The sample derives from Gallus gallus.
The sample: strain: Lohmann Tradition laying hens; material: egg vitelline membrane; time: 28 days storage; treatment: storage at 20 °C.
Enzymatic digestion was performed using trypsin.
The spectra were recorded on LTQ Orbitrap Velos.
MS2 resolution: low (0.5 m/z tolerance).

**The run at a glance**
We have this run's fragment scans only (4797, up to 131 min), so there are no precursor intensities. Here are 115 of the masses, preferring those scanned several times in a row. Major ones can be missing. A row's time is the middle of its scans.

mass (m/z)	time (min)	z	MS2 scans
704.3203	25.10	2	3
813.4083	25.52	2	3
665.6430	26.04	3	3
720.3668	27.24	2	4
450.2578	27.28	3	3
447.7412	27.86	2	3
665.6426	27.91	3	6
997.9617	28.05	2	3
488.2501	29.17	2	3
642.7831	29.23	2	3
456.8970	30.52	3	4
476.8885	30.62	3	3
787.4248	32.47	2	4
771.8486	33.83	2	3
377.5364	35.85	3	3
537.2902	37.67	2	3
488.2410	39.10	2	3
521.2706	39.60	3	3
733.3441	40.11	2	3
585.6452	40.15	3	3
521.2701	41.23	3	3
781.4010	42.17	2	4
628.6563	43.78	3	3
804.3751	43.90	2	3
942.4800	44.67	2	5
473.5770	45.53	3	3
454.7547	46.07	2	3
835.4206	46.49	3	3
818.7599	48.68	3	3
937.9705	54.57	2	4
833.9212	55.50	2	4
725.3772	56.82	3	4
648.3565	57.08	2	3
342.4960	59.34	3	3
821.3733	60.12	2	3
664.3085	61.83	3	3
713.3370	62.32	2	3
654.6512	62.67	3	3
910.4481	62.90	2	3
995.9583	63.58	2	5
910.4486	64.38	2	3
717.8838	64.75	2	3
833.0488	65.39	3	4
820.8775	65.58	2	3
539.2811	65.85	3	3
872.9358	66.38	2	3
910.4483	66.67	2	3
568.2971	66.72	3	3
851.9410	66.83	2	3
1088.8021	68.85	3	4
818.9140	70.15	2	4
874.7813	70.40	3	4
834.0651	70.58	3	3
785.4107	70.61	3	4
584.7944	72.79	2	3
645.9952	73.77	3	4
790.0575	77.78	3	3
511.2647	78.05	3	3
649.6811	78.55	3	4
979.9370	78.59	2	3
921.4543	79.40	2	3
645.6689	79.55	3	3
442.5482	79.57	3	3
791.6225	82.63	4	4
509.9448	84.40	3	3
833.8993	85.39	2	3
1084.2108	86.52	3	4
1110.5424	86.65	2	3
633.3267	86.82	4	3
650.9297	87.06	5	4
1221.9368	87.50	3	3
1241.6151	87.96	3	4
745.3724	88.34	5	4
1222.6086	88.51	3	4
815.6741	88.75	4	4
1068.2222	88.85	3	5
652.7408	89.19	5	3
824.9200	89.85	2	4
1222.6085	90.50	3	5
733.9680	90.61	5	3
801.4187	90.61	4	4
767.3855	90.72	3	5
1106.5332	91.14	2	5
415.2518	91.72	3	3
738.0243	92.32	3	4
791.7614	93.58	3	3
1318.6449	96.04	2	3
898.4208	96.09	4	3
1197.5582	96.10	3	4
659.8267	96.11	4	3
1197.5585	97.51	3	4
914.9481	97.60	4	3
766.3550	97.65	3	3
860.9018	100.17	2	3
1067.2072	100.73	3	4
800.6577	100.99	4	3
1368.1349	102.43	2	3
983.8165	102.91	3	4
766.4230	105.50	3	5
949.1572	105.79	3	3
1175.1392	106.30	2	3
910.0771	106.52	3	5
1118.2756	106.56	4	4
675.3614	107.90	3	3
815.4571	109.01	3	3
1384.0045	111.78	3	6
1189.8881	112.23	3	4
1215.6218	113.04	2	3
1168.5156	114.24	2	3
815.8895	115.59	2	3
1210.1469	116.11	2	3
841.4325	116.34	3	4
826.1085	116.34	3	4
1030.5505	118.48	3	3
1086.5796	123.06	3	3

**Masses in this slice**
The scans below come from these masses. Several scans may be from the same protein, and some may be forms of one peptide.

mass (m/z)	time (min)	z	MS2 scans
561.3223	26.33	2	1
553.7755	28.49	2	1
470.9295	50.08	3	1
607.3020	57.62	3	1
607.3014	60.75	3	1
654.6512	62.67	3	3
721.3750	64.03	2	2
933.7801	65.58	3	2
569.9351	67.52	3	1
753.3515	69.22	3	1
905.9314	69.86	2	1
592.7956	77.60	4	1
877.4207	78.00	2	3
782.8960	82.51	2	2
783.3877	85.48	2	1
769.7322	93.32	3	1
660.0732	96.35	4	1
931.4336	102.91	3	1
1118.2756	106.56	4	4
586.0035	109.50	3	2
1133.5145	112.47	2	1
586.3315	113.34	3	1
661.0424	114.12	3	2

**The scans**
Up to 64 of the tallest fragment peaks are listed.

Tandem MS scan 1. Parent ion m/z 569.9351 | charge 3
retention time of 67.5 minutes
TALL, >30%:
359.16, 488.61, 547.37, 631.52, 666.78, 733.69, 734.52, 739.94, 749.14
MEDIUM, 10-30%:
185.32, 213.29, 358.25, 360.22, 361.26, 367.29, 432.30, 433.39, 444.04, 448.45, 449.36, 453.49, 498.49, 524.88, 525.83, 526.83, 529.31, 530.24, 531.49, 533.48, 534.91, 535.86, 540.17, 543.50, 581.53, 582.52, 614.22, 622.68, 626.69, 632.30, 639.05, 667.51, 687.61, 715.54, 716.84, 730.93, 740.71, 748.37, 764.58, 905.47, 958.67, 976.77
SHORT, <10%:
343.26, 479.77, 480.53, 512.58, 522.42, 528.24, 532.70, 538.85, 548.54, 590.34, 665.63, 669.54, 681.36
Peak assignments:
ion	m/z
y3	448.45
y4	547.37
y5	733.69
y8(2+)	533.48
y13(2+)	748.37
b2	213.29
b10(2+)	488.61
b11(2+)	581.53
b13(2+)	666.78
y5-H2O	715.54
a2	185.32
y3+i	449.36
y4+i	548.54
y5+i	734.52
Likeliest peptide: IVSDGNGM[Oxidation]NAWVAW[Oxidation]R
Probability: 30%
Competing matches: none found
Source protein: Lysozyme C (LYZ, P00698), if the peptide is right

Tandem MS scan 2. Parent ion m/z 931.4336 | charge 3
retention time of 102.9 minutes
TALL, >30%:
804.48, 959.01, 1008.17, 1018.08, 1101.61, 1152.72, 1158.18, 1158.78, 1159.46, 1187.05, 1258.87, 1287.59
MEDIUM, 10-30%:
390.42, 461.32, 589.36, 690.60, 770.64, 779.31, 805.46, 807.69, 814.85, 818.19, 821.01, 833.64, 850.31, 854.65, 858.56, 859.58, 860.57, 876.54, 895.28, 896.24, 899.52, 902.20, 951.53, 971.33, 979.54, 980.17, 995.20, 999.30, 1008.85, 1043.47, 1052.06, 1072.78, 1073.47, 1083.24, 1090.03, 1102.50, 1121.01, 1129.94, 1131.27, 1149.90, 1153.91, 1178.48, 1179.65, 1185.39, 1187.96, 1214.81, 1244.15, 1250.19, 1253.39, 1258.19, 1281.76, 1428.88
Peak assignments:
ion	m/z
y3	390.42
y4	461.32
y5	589.36
y6	690.60
y7	804.48
y8	951.53
y10	1152.72
y11	1281.76
y12	1428.88
y13(2+)	779.31
y14(2+)	814.85
y15(2+)	850.31
y17(2+)	979.54
y18(2+)	1072.78
y19(2+)	1129.94
y20(2+)	1158.18
y21(2+)	1214.81
y22(2+)	1258.19
b14(2+)	821.01
b17(2+)	995.20
b18(2+)	1052.06
y7+i	805.46
y10+i	1153.91
Likeliest peptide: [Carbamidomethyl]-GYSLGNWVC[Carbamidomethyl]AAKFESNFNTQATNR
Probability: 40%
Competing matches: none found
Source protein: Lysozyme C (LYZ, P00698), if the peptide is right

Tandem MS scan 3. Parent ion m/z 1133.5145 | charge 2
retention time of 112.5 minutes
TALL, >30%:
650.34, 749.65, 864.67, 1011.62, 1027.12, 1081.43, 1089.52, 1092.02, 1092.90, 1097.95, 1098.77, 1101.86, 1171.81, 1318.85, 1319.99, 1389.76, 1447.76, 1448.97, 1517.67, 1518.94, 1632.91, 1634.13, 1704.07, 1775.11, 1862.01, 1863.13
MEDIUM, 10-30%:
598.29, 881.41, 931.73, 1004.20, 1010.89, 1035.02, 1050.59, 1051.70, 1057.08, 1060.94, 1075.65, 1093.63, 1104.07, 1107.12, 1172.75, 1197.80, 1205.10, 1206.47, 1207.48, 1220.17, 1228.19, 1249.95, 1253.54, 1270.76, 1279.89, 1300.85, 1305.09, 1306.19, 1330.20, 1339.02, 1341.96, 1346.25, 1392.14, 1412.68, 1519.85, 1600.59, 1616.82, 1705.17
Peak assignments:
ion	m/z
y6	749.65
y7	864.67
y8	1011.62
y9	1171.81
y10	1318.85
y11	1447.76
y12	1518.94
y13	1632.91
y14	1704.07
y15	1775.11
y16	1862.01
b14	1517.67
b15	1616.82
y10-H2O	1300.85
y16(2+) or b10-NH3	931.73
y9+i	1172.75
y10+i	1319.99
y12+i	1519.85
y14+i	1705.17
y16+i	1863.13
Likeliest peptide: M[Oxidation]GSISAANAEFC[Carbamidomethyl]FDVFNELK
Probability: 99%
Competing matches: none found
Source protein: Ovalbumin-related protein X (SERPINB14C) (OVALX, A0A8V0YAS0)

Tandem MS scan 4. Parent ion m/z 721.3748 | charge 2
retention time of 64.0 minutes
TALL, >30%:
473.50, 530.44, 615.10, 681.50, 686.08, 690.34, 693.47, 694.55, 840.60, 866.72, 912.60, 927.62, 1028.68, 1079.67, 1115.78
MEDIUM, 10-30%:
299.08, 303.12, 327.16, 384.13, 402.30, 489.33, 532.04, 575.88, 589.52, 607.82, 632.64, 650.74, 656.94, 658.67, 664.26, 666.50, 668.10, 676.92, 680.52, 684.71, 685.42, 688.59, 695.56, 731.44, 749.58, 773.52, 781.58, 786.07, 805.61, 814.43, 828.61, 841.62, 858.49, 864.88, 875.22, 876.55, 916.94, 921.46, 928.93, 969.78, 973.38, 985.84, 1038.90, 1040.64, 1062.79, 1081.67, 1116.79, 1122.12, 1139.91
Peak assignments:
ion	m/z
y3	402.30
y4	473.50
y5	530.44
y6	693.47
y7	840.60
y8	927.62
y9	1028.68
y10	1115.78
y11(2+)	615.10
y13(2+)	686.08
b8	749.58
b9	912.60
b11	1040.64
b8-H2O	731.44
y7+i	841.62
y10+i	1116.79
Likeliest peptide: AAAISTSFYGAVQR
Probability: 99%
Competing matches: none found
Source protein: Agrin (AGRN, P31696)

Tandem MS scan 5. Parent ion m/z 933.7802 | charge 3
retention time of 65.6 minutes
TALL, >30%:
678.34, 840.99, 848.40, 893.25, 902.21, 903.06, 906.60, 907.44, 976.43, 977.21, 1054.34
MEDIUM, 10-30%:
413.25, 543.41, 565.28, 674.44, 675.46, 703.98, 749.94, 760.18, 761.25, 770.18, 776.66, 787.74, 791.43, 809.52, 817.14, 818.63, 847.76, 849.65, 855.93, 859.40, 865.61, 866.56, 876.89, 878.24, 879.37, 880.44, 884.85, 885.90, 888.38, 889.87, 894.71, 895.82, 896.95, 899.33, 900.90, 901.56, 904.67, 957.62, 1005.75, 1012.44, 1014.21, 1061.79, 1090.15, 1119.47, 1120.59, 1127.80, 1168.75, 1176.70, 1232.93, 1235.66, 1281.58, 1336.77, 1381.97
Peak assignments:
ion	m/z
y7	678.34
y8	791.43
y9	848.40
y12	1119.47
y15(2+)	760.18
y20(2+)	1054.34
b5	565.28
b11	1281.58
b14(2+)	840.99
b17(2+)	976.43
b19(2+)	1061.79
b20(2+)	1090.15
y10-H2O	901.56
Likeliest peptide: GNTEYQM[Oxidation]EKALHFDSIAGLGGSTQTK
Probability: 90%
Competing matches: none found
Source protein: Ovalbumin-related protein X (SERPINB14C) (OVALX, A0A8V0YAS0)

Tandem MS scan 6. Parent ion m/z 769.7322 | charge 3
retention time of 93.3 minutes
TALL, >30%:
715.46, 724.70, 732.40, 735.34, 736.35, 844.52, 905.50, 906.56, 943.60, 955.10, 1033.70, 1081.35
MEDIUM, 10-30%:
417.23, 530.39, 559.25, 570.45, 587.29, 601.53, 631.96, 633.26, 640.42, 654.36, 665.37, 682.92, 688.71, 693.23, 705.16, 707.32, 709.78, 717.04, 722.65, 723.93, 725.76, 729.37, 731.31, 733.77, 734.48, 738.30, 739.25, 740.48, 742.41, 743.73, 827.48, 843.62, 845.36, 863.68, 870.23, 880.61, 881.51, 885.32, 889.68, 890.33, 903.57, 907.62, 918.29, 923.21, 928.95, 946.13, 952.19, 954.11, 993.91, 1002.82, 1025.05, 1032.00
Peak assignments:
ion	m/z
y4	417.23
y5	530.39
y6	601.53
y7	715.46
y8	844.52
y9	943.60
y20(2+)	1033.70
b9	906.56
b13(2+)	682.92
b14(2+)	732.40
b17(2+)	889.68
b21(2+)	1081.35
y11(2+) or a7	587.29
y8+i	845.36
b9+i	907.62
Likeliest peptide: QLSAAGSKYIDTEVENAINGVK
Probability: 99%
Competing matches: none found
Source protein: Clusterin (CLU, A0A8V0Y0J2)

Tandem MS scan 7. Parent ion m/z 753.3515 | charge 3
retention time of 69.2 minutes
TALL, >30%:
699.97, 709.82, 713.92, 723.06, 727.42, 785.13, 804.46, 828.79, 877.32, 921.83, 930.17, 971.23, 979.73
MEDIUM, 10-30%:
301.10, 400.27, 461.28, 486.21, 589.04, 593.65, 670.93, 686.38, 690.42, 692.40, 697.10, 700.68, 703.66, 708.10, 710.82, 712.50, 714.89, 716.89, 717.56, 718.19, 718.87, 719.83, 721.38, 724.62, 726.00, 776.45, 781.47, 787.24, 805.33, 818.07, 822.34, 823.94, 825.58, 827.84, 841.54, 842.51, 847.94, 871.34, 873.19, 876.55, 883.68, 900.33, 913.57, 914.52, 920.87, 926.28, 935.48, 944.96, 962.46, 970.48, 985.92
Peak assignments:
ion	m/z
y4	461.28
y6	690.42
y7	804.46
y16(2+)	930.17
y17(2+)	979.73
b2	301.10
b3	400.27
b13(2+)	785.13
y7+i	805.33
Likeliest peptide: NWVC[Carbamidomethyl]AAKFESNFNTQATNR
Probability: 75%
Competing matches: none found
Source protein: Lysozyme C (LYZ, P00698), if the peptide is right

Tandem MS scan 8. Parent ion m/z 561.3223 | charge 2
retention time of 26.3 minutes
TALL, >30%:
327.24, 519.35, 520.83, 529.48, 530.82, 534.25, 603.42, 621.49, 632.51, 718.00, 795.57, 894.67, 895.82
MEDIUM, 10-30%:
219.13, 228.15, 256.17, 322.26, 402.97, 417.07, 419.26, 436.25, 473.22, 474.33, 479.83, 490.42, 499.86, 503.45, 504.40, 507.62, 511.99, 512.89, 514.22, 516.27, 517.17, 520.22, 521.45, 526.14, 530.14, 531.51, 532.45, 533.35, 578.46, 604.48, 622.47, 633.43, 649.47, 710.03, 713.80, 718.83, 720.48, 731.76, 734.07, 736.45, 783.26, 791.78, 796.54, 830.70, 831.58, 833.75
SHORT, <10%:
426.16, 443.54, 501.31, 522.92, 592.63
Peak assignments:
ion	m/z
y4	519.35
y5	632.51
y6	795.57
y7	894.67
y8(2+)	511.99
b2	228.15
b3	327.24
b4	490.42
b5	603.42
y4+i	520.22
b5+i	604.48
y5+i	633.43
y6+i	796.54
y7+i	895.82
Likeliest peptide: VKVYLPQM[Oxidation]K
Probability: 60%
Competing matches: VKVYLP[Oxidation]QMK, 10%
Source protein: Ovalbumin-related protein X (SERPINB14C) (OVALX, A0A8V0YAS0), if the peptide is right

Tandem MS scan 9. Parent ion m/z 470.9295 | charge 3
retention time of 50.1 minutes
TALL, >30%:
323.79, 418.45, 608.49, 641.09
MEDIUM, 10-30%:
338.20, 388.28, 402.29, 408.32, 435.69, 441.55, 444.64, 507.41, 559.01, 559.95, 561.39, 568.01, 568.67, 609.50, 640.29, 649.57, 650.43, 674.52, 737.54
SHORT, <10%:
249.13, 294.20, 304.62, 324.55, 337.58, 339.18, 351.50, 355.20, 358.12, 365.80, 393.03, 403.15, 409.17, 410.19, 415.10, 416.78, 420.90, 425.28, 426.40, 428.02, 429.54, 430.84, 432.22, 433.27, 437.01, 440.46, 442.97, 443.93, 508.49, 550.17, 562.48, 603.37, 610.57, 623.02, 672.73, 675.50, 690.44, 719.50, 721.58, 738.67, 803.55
Peak assignments:
ion	m/z
y2	294.20
y3	408.32
y4	507.41
y5	608.49
y6	737.54
y10(2+)	568.01
y11(2+)	649.57
b3	433.27
b5	561.39
b6	674.52
b7	803.55
b7(2+)	402.29
b8-H2O(2+)	443.93
y3+i	409.17
y4+i	508.49
b5+i	562.48
y5+i	609.50
b6+i	675.50
y6+i	738.67
Likeliest peptide: LYRAGLETVNFK
Probability: 99%
Competing matches: none found
Source protein: Ovalbumin-related protein X (SERPINB14C) (OVALX, A0A8V0YAS0)

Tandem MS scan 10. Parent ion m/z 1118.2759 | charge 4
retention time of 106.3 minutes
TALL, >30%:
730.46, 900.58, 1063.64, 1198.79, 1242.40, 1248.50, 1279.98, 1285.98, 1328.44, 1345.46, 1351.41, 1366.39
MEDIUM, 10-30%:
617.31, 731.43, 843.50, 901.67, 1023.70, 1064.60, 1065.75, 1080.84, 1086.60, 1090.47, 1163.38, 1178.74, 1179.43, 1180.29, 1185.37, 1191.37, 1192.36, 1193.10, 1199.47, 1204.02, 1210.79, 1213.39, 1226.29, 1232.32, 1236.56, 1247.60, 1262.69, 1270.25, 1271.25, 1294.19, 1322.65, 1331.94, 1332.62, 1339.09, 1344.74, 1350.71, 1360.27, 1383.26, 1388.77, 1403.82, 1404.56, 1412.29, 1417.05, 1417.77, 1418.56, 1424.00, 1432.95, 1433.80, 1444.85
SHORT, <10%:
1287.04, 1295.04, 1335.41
Peak assignments:
ion	m/z
y5	617.31
y6	730.46
y7	843.50
y8	900.58
y9	1063.64
y10	1178.74
y22(2+)	1213.39
y23(2+)	1270.25
y32(3+)	1198.79
b18(2+)	1023.70
y11-NH3	1262.69
b10-H2O	1090.47
y6+i	731.43
y8+i	901.67
y9+i	1064.60
Likeliest peptide: GYSLGNWVC[Carbamidomethyl]AAKFESNFNTQATNRNTDGSTDYGILQINSR
Probability: 99%
Competing matches: none found
Source protein: Lysozyme C (LYZ, P00698)

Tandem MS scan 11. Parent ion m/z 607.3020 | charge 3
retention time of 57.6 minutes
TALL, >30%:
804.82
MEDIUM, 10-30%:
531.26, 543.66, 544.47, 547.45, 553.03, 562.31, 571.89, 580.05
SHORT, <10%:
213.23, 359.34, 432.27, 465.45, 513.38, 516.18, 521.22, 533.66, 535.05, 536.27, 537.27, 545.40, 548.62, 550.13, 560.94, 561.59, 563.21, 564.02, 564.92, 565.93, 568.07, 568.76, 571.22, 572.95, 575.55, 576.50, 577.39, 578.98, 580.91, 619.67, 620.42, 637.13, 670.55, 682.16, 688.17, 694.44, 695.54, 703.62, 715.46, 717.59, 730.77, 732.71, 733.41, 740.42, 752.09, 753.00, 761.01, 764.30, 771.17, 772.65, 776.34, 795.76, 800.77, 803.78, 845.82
Peak assignments:
ion	m/z
y4	531.26
y6	804.82
b5	543.66
b11(2+)	544.47
Likeliest peptide: KIVSDGNGMNAW[Oxidation]VAWR
Probability: 45%
Competing matches: KIVSDGNGM[Oxidation]NAWVAWR, 5%
Source protein: Lysozyme C (LYZ, P00698), if the peptide is right

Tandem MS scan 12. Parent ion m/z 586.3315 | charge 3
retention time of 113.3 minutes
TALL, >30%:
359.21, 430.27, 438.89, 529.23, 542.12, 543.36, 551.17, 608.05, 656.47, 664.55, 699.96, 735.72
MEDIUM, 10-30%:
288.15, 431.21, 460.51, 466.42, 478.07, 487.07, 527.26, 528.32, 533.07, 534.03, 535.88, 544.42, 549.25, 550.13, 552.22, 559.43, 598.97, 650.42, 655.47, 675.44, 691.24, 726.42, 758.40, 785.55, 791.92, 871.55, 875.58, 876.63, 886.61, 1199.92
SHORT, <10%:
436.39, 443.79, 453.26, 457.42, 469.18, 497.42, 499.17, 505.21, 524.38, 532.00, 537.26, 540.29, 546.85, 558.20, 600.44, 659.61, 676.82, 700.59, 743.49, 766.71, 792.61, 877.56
Peak assignments:
ion	m/z
y2	288.15
y3	359.21
y4	430.27
y5	543.36
y6	656.47
y7	785.55
y8	886.61
y8(2+)	443.79
y10(2+)	550.13
b7	758.40
b8	871.55
b8(2+)	436.39
b9(2+)	487.07
b10(2+)	551.17
b11(2+)	608.05
b12(2+)	664.55
b13(2+)	699.96
b14(2+)	735.72
b15(2+)	791.92
b11-H2O(2+)	598.97
b12-H2O(2+)	655.47
b14-H2O(2+)	726.42
y4+i	431.21
y5+i	544.42
Likeliest peptide: KQEN[Deamidated]SAVITELLAALR
Probability: 55%
Competing matches: KQ[Deamidated]ENSAVITELLAALR, 40%
Source protein: TNF receptor superfamily member 6b (TNFRSF6B, A0A8V1A134)

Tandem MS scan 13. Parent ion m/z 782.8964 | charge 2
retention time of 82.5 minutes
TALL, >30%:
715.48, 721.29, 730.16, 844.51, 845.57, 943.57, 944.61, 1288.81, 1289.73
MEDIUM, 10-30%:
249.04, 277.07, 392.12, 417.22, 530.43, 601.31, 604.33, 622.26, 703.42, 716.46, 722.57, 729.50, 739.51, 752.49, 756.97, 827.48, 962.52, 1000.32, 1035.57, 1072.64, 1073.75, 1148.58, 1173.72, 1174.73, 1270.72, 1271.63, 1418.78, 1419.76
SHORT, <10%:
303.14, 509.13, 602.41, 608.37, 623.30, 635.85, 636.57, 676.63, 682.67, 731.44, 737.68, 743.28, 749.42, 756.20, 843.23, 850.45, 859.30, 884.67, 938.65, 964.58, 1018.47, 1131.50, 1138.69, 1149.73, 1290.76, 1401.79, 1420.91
Compared with scan 6, this peptide measures about 742.40 Da lighter. The peaks in common include that scan's y4, y5, y6, y7, y8 and y9.
Peak assignments:
ion	m/z
y3	303.14
y4	417.22
y5	530.43
y6	601.31
y7	715.48
y8	844.51
y9	943.57
y10	1072.64
y11	1173.72
y12	1288.81
b2	277.07
b3	392.12
b5	622.26
b6	721.29
b7	850.45
b8	964.58
b9	1035.57
b10	1148.58
b13	1418.78
y8-NH3	827.48
y12-H2O	1270.72
y12-NH3	1271.63
b5-H2O	604.33
b6-H2O	703.42
b9-NH3	1018.47
b10-NH3	1131.50
b5+i	623.30
y7+i	716.46
y8+i	845.57
y9+i	944.61
y10+i	1073.75
b10+i	1149.73
y11+i	1174.73
y12+i	1289.73
b13+i	1419.76
Likeliest peptide: YIDTEVENAINGVK
Probability: 99%
Competing matches: none found
Source protein: Clusterin (CLU, A0A8V0Y0J2)

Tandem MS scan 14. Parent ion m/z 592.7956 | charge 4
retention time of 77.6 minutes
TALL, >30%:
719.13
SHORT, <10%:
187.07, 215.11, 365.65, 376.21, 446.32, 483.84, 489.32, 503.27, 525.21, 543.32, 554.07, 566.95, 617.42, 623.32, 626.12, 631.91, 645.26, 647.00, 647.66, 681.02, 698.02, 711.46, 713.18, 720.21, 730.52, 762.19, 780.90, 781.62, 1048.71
Peak assignments:
ion	m/z
y9(2+)	554.07
y10(2+)	647.00
y16(3+)	681.02
y17(3+)	719.13
a2	187.07
Likeliest peptide: TINFEKLTEWTNPNTM[Oxidation]EKR
Probability: 90%
Competing matches: none found
Source protein: Ovalbumin-related protein X (SERPINB14C) (OVALX, A0A8V0YAS0)

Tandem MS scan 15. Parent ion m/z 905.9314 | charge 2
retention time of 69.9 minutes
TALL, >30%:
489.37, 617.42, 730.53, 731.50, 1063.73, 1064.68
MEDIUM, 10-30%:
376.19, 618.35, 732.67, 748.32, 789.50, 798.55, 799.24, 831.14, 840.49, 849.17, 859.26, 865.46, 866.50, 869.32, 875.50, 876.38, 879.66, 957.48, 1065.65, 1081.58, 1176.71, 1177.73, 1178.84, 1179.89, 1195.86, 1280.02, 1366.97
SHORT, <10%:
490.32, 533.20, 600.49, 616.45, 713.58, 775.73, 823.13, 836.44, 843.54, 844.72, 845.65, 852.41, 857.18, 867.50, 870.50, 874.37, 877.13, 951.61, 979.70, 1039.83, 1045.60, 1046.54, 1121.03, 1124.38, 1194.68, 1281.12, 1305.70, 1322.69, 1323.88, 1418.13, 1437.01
Against scan 10, this peptide measures about 2659.23 Da lighter. Shared peaks include that scan's y5, y6, y7, y9 and y10.
Peak assignments:
ion	m/z
y3	376.19
y4	489.37
y5	617.42
y6	730.53
y7	843.54
y9	1063.73
y10	1178.84
y14(2+)	798.55
y15(2+)	849.17
b7	748.32
b10	1081.58
b11	1194.68
b12	1322.69
y5-NH3	600.49
y6-NH3	713.58
y9-H2O	1045.60
y14-H2O(2+)	789.50
b6-NH3	616.45
b11-H2O	1176.71
b12-NH3	1305.70
y4+i	490.32
y5+i	618.35
y6+i	731.50
b11-H2O+i	1177.73
y10+i	1179.89
b12+i	1323.88
Likeliest peptide: NTD[Carbamidomethyl]GSTDYGILQINSR
Probability: 65%
Competing matches: [Carbamidomethyl]-NTDGSTDYGILQINSR, 10%
Source protein: Lysozyme C (LYZ, P00698), if the peptide is right

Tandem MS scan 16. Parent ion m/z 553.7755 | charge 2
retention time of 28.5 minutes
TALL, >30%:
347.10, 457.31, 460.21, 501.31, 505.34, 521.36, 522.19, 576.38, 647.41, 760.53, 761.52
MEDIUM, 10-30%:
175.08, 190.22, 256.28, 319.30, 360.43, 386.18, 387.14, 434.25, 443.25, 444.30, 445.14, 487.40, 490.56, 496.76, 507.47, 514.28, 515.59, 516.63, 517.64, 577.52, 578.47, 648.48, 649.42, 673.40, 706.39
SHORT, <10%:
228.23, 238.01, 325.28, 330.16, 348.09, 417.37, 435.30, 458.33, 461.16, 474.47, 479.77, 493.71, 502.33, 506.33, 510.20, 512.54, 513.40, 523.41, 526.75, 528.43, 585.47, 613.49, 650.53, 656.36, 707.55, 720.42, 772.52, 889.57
Peak assignments:
ion	m/z
y1	175.08
y3	434.25
y4	505.34
y5	576.38
y6	647.41
y7	760.53
y8	889.57
b2	347.10
b3	460.21
b6	673.40
b6-NH3	656.36
b3+i	461.16
y4+i	506.33
y5+i	577.52
y6+i	648.48
y7+i	761.52
Likeliest peptide: [Carbamidomethyl]-C[Carbamidomethyl]ELAAAMKR
Probability: 70%
Competing matches: C[Carbamidomethyl]E[Carbamidomethyl]LAAAMKR, 15%
Source protein: Lysozyme C (LYZ, P00698)

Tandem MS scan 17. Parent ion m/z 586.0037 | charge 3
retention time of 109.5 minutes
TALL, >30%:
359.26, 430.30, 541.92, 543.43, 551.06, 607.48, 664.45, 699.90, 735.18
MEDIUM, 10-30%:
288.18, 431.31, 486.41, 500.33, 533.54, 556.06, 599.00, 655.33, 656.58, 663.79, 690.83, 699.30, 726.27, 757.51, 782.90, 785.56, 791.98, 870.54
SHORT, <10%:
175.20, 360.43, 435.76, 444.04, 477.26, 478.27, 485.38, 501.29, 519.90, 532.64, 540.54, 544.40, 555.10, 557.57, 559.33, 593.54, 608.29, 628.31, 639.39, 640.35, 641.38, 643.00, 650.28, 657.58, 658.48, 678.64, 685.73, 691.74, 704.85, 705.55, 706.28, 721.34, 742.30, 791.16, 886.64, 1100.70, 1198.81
Peak assignments:
ion	m/z
y1	175.20
y2	288.18
y3	359.26
y4	430.30
y5	543.43
y6	656.58
y7	785.56
y8	886.64
y8(2+)	444.04
b6	658.48
b7	757.51
b8	870.54
b8(2+)	435.76
b9(2+)	486.41
b10	1100.70
b10(2+)	551.06
b11(2+)	607.48
b12(2+)	663.79
b13(2+)	699.30
b14(2+)	735.18
y6-NH3	639.39
b6-H2O	640.35
b6-NH3	641.38
b10-H2O(2+)	541.92
a5	559.33
b4 or y9(2+)	500.33
y3+i	360.43
y4+i	431.31
y5+i	544.40
y6+i	657.58
Likeliest peptide: KQENSAVITELLAALR
Probability: 99%
Competing matches: none found
Source protein: TNF receptor superfamily member 6b (TNFRSF6B, A0A8V1A134)

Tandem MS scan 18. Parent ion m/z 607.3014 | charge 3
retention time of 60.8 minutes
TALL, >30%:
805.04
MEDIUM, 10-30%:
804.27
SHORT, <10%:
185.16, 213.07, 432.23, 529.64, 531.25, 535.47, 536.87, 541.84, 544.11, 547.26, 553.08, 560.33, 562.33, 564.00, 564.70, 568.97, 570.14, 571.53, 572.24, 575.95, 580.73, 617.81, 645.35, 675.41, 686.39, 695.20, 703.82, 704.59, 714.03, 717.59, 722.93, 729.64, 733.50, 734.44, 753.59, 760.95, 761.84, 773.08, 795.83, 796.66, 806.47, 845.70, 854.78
Peak assignments:
ion	m/z
y4	531.25
y5	733.50
y6	804.27
b11(2+)	544.11
y5+i	734.44
Likeliest peptide: KIVSDGNGMNAW[Oxidation]VAWR
Probability: 35%
Competing matches: none found
Source protein: Lysozyme C (LYZ, P00698), if the peptide is right

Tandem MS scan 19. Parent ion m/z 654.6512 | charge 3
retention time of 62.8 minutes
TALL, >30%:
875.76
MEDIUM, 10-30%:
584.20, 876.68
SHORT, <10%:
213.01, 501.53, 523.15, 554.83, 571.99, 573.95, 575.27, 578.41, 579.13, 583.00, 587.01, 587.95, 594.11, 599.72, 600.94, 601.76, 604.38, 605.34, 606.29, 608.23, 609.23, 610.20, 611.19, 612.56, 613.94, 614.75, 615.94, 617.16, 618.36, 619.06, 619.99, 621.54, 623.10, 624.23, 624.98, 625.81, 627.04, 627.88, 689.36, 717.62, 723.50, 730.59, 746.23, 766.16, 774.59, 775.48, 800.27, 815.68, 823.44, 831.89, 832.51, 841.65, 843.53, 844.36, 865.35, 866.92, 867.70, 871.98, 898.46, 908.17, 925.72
Peak assignments: no ion series assigned
Likeliest peptide: none found

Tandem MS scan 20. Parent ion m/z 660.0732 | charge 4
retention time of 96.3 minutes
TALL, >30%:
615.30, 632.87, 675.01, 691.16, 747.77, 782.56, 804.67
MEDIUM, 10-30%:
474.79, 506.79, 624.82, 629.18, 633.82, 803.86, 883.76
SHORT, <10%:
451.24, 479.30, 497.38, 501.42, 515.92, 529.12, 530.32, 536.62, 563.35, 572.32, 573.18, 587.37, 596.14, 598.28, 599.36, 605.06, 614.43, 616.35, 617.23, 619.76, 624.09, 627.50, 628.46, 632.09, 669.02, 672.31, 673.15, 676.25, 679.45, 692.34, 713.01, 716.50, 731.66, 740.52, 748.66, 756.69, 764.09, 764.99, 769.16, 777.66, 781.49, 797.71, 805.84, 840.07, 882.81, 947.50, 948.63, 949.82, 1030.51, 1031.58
Peak assignments:
ion	m/z
y13(2+)	691.16
y14(2+)	747.77
y15(2+)	804.67
y17(2+)	883.76
y19(3+)	675.01
b5	615.30
b9	1030.51
b10(2+)	572.32
b5+i	616.35
b9+i	1031.58
Likeliest peptide: NLC[Carbamidomethyl]NIPC[Carbamidomethyl]SALLSSDITASVN[Deamidated]C[Carbamidomethyl]AKK
Probability: 50%
Competing matches: N[Deamidated]LC[Carbamidomethyl]NIPC[Carbamidomethyl]SALLSSDITASVNC[Carbamidomethyl]AKK, 10%; NLC[Carbamidomethyl]N[Deamidated]IPC[Carbamidomethyl]SALLSSDITASVNC[Carbamidomethyl]AKK, 10%
Source protein: Lysozyme C (LYZ, P00698), if the peptide is right

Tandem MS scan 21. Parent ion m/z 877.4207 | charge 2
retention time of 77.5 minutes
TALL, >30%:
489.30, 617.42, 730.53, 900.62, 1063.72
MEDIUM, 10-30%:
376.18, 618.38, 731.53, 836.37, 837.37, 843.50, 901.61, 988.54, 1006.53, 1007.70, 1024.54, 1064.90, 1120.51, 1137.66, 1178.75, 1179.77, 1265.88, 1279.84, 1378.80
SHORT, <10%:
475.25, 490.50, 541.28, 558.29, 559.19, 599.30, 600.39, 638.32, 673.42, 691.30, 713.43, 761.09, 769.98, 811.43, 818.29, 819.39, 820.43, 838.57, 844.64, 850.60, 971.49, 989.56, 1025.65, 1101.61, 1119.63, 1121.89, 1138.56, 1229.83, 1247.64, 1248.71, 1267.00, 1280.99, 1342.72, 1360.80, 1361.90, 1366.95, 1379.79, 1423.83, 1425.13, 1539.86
Compared with scan 10, the neutral mass is about 2716.25 Da lighter. Recurring here: scan 10's y5, y6, y7, y8, y9 and y10.
Peak assignments:
ion	m/z
y3	376.18
y4	489.30
y5	617.42
y6	730.53
y7	843.50
y8	900.62
y9	1063.72
y10	1178.75
y11	1279.84
y12	1366.95
y13	1423.83
y14(2+)	769.98
b5	475.25
b7	691.30
b10	1024.54
b11	1137.66
b13	1378.80
y5-NH3	600.39
y6-NH3	713.43
b6-H2O	558.29
b7-H2O	673.42
b8-H2O	836.37
b8-NH3	837.37
b10-H2O	1006.53
b11-H2O	1119.63
b11-NH3	1120.51
b12-H2O	1247.64
b13-H2O	1360.80
y5+i	618.38
y6+i	731.53
b8-NH3+i	838.57
y7+i	844.64
y8+i	901.61
b10+i	1025.65
y9+i	1064.90
b11+i	1138.56
y10+i	1179.77
y11+i	1280.99
b13+i	1379.79
Likeliest peptide: NTDGSTDYGILQINSR
Probability: 99%
Competing matches: none found
Source protein: Lysozyme C (LYZ, P00698)

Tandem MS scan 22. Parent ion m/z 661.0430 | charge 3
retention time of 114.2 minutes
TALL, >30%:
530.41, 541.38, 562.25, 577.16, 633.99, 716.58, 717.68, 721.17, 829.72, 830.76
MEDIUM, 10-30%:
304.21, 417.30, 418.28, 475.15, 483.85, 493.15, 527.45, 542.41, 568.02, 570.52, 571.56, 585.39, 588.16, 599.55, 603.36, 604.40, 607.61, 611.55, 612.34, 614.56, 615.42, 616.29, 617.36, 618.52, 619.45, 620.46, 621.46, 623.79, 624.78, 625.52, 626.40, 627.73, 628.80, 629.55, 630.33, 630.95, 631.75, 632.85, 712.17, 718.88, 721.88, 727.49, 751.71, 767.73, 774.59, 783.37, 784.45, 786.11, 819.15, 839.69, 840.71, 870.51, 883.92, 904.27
Peak assignments:
ion	m/z
y2	304.21
y3	417.30
y4	530.41
y5	629.55
y6	716.58
y7	829.72
y12(2+)	721.17
y14(2+)	819.15
b5	541.38
b9(2+)	483.85
b10(2+)	577.16
b15(2+)	839.69
b16(2+)	904.27
b6-NH3	621.46
Likeliest peptide: SKEPVPLNTWISVLLER
Probability: 99%
Competing matches: none found
Source protein: Agrin (AGRN, P31696)

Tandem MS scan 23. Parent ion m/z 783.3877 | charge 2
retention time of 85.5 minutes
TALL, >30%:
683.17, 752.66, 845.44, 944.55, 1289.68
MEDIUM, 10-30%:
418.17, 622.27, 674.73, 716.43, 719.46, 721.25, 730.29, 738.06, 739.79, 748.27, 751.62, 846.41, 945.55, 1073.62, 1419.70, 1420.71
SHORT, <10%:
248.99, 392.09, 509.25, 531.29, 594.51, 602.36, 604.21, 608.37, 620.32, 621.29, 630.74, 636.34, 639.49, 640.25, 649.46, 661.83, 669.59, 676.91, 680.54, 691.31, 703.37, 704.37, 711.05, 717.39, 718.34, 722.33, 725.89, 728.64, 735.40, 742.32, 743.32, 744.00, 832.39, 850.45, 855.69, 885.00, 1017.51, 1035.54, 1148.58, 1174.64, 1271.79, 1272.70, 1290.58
Against scan 13, the neutral mass is about 0.98 Da heavier. Shared peaks include scan 13's b3, b5, b6, b7, b9 and b10.
Peak assignments:
ion	m/z
y4	418.17
y5	531.29
y6	602.36
y7	716.43
y8	845.44
y9	944.55
y10	1073.62
y11	1174.64
y12	1289.68
b3	392.09
b5	622.27
b6	721.25
b7	850.45
b9	1035.54
b10	1148.58
b13	1419.70
y12-H2O(2+)	636.34
b5-H2O	604.21
b6-H2O	703.37
b7-H2O	832.39
b9-H2O	1017.51
y7+i	717.39
b6+i	722.33
y8+i	846.41
y9+i	945.55
y12+i	1290.58
b13+i	1420.71
Likeliest peptide: YIDTEVENAIN[Deamidated]GVK
Probability: 95%
Competing matches: none found
Source protein: Clusterin (CLU, A0A8V0Y0J2)

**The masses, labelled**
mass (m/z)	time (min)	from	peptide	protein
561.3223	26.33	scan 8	VKVYLPQM[Oxidation]K (uncertain)	OVALX, if the peptide is right
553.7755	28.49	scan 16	[Carbamidomethyl]-C[Carbamidomethyl]ELAAAMKR (site uncertain)	LYZ
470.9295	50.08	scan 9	LYRAGLETVNFK	OVALX
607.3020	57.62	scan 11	KIVSDGNGMNAW[Oxidation]VAWR (only a guess)	LYZ, if the peptide is right
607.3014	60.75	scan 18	KIVSDGNGMNAW[Oxidation]VAWR (only a guess)	LYZ, if the peptide is right
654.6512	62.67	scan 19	unknown	-
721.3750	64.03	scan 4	AAAISTSFYGAVQR	AGRN
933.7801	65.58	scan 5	GNTEYQM[Oxidation]EKALHFDSIAGLGGSTQTK	OVALX
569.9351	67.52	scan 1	IVSDGNGM[Oxidation]NAWVAW[Oxidation]R (only a guess)	LYZ, if the peptide is right
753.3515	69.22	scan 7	NWVC[Carbamidomethyl]AAKFESNFNTQATNR (uncertain)	LYZ, if the peptide is right
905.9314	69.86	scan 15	NTD[Carbamidomethyl]GSTDYGILQINSR (uncertain)	LYZ, if the peptide is right
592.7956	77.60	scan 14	TINFEKLTEWTNPNTM[Oxidation]EKR	OVALX
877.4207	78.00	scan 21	NTDGSTDYGILQINSR	LYZ
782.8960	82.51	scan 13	YIDTEVENAINGVK	CLU
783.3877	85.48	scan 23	YIDTEVENAIN[Deamidated]GVK	CLU
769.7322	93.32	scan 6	QLSAAGSKYIDTEVENAINGVK	CLU
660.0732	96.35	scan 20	NLC[Carbamidomethyl]NIPC[Carbamidomethyl]SALLSSDITASVN[Deamidated]C[Carbamidomethyl]AKK (uncertain)	LYZ, if the peptide is right
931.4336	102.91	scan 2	[Carbamidomethyl]-GYSLGNWVC[Carbamidomethyl]AAKFESNFNTQATNR (only a guess)	LYZ, if the peptide is right
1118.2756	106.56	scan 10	GYSLGNWVC[Carbamidomethyl]AAKFESNFNTQATNRNTDGSTDYGILQINSR	LYZ
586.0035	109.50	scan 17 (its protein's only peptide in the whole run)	KQENSAVITELLAALR	TNFRSF6B (rests on one peptide)
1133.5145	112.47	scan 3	M[Oxidation]GSISAANAEFC[Carbamidomethyl]FDVFNELK	OVALX
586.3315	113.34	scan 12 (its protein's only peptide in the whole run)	KQEN[Deamidated]SAVITELLAALR (site uncertain)	TNFRSF6B (rests on one peptide)
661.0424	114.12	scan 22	SKEPVPLNTWISVLLER	AGRN

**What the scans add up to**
- Scans 3, 5, 9 and 14: 4 peptides of Ovalbumin-related protein X (SERPINB14C) (OVALX, A0A8V0YAS0). These scans cover residues 55-74, 102-127, 184-195 and 318-336 of its 447 residues. Scan 8 may belong here too.
- Scans 4 and 22: 2 peptides of Agrin (AGRN, P31696). These scans cover residues 1729-1745 and 1795-1808 of its 2081 residues.
- Scans 6, 13 and 23: 2 peptides of Clusterin (CLU, A0A8V0Y0J2). These scans cover residues 84-105 of its 503 residues.
- Scans 10, 16 and 21: 3 peptides of Lysozyme C (LYZ, P00698). These scans cover residues 24-32 and 40-79 of its 147 residues. Scans 1, 2, 7, 11, 15, 18 and 20 may belong here too.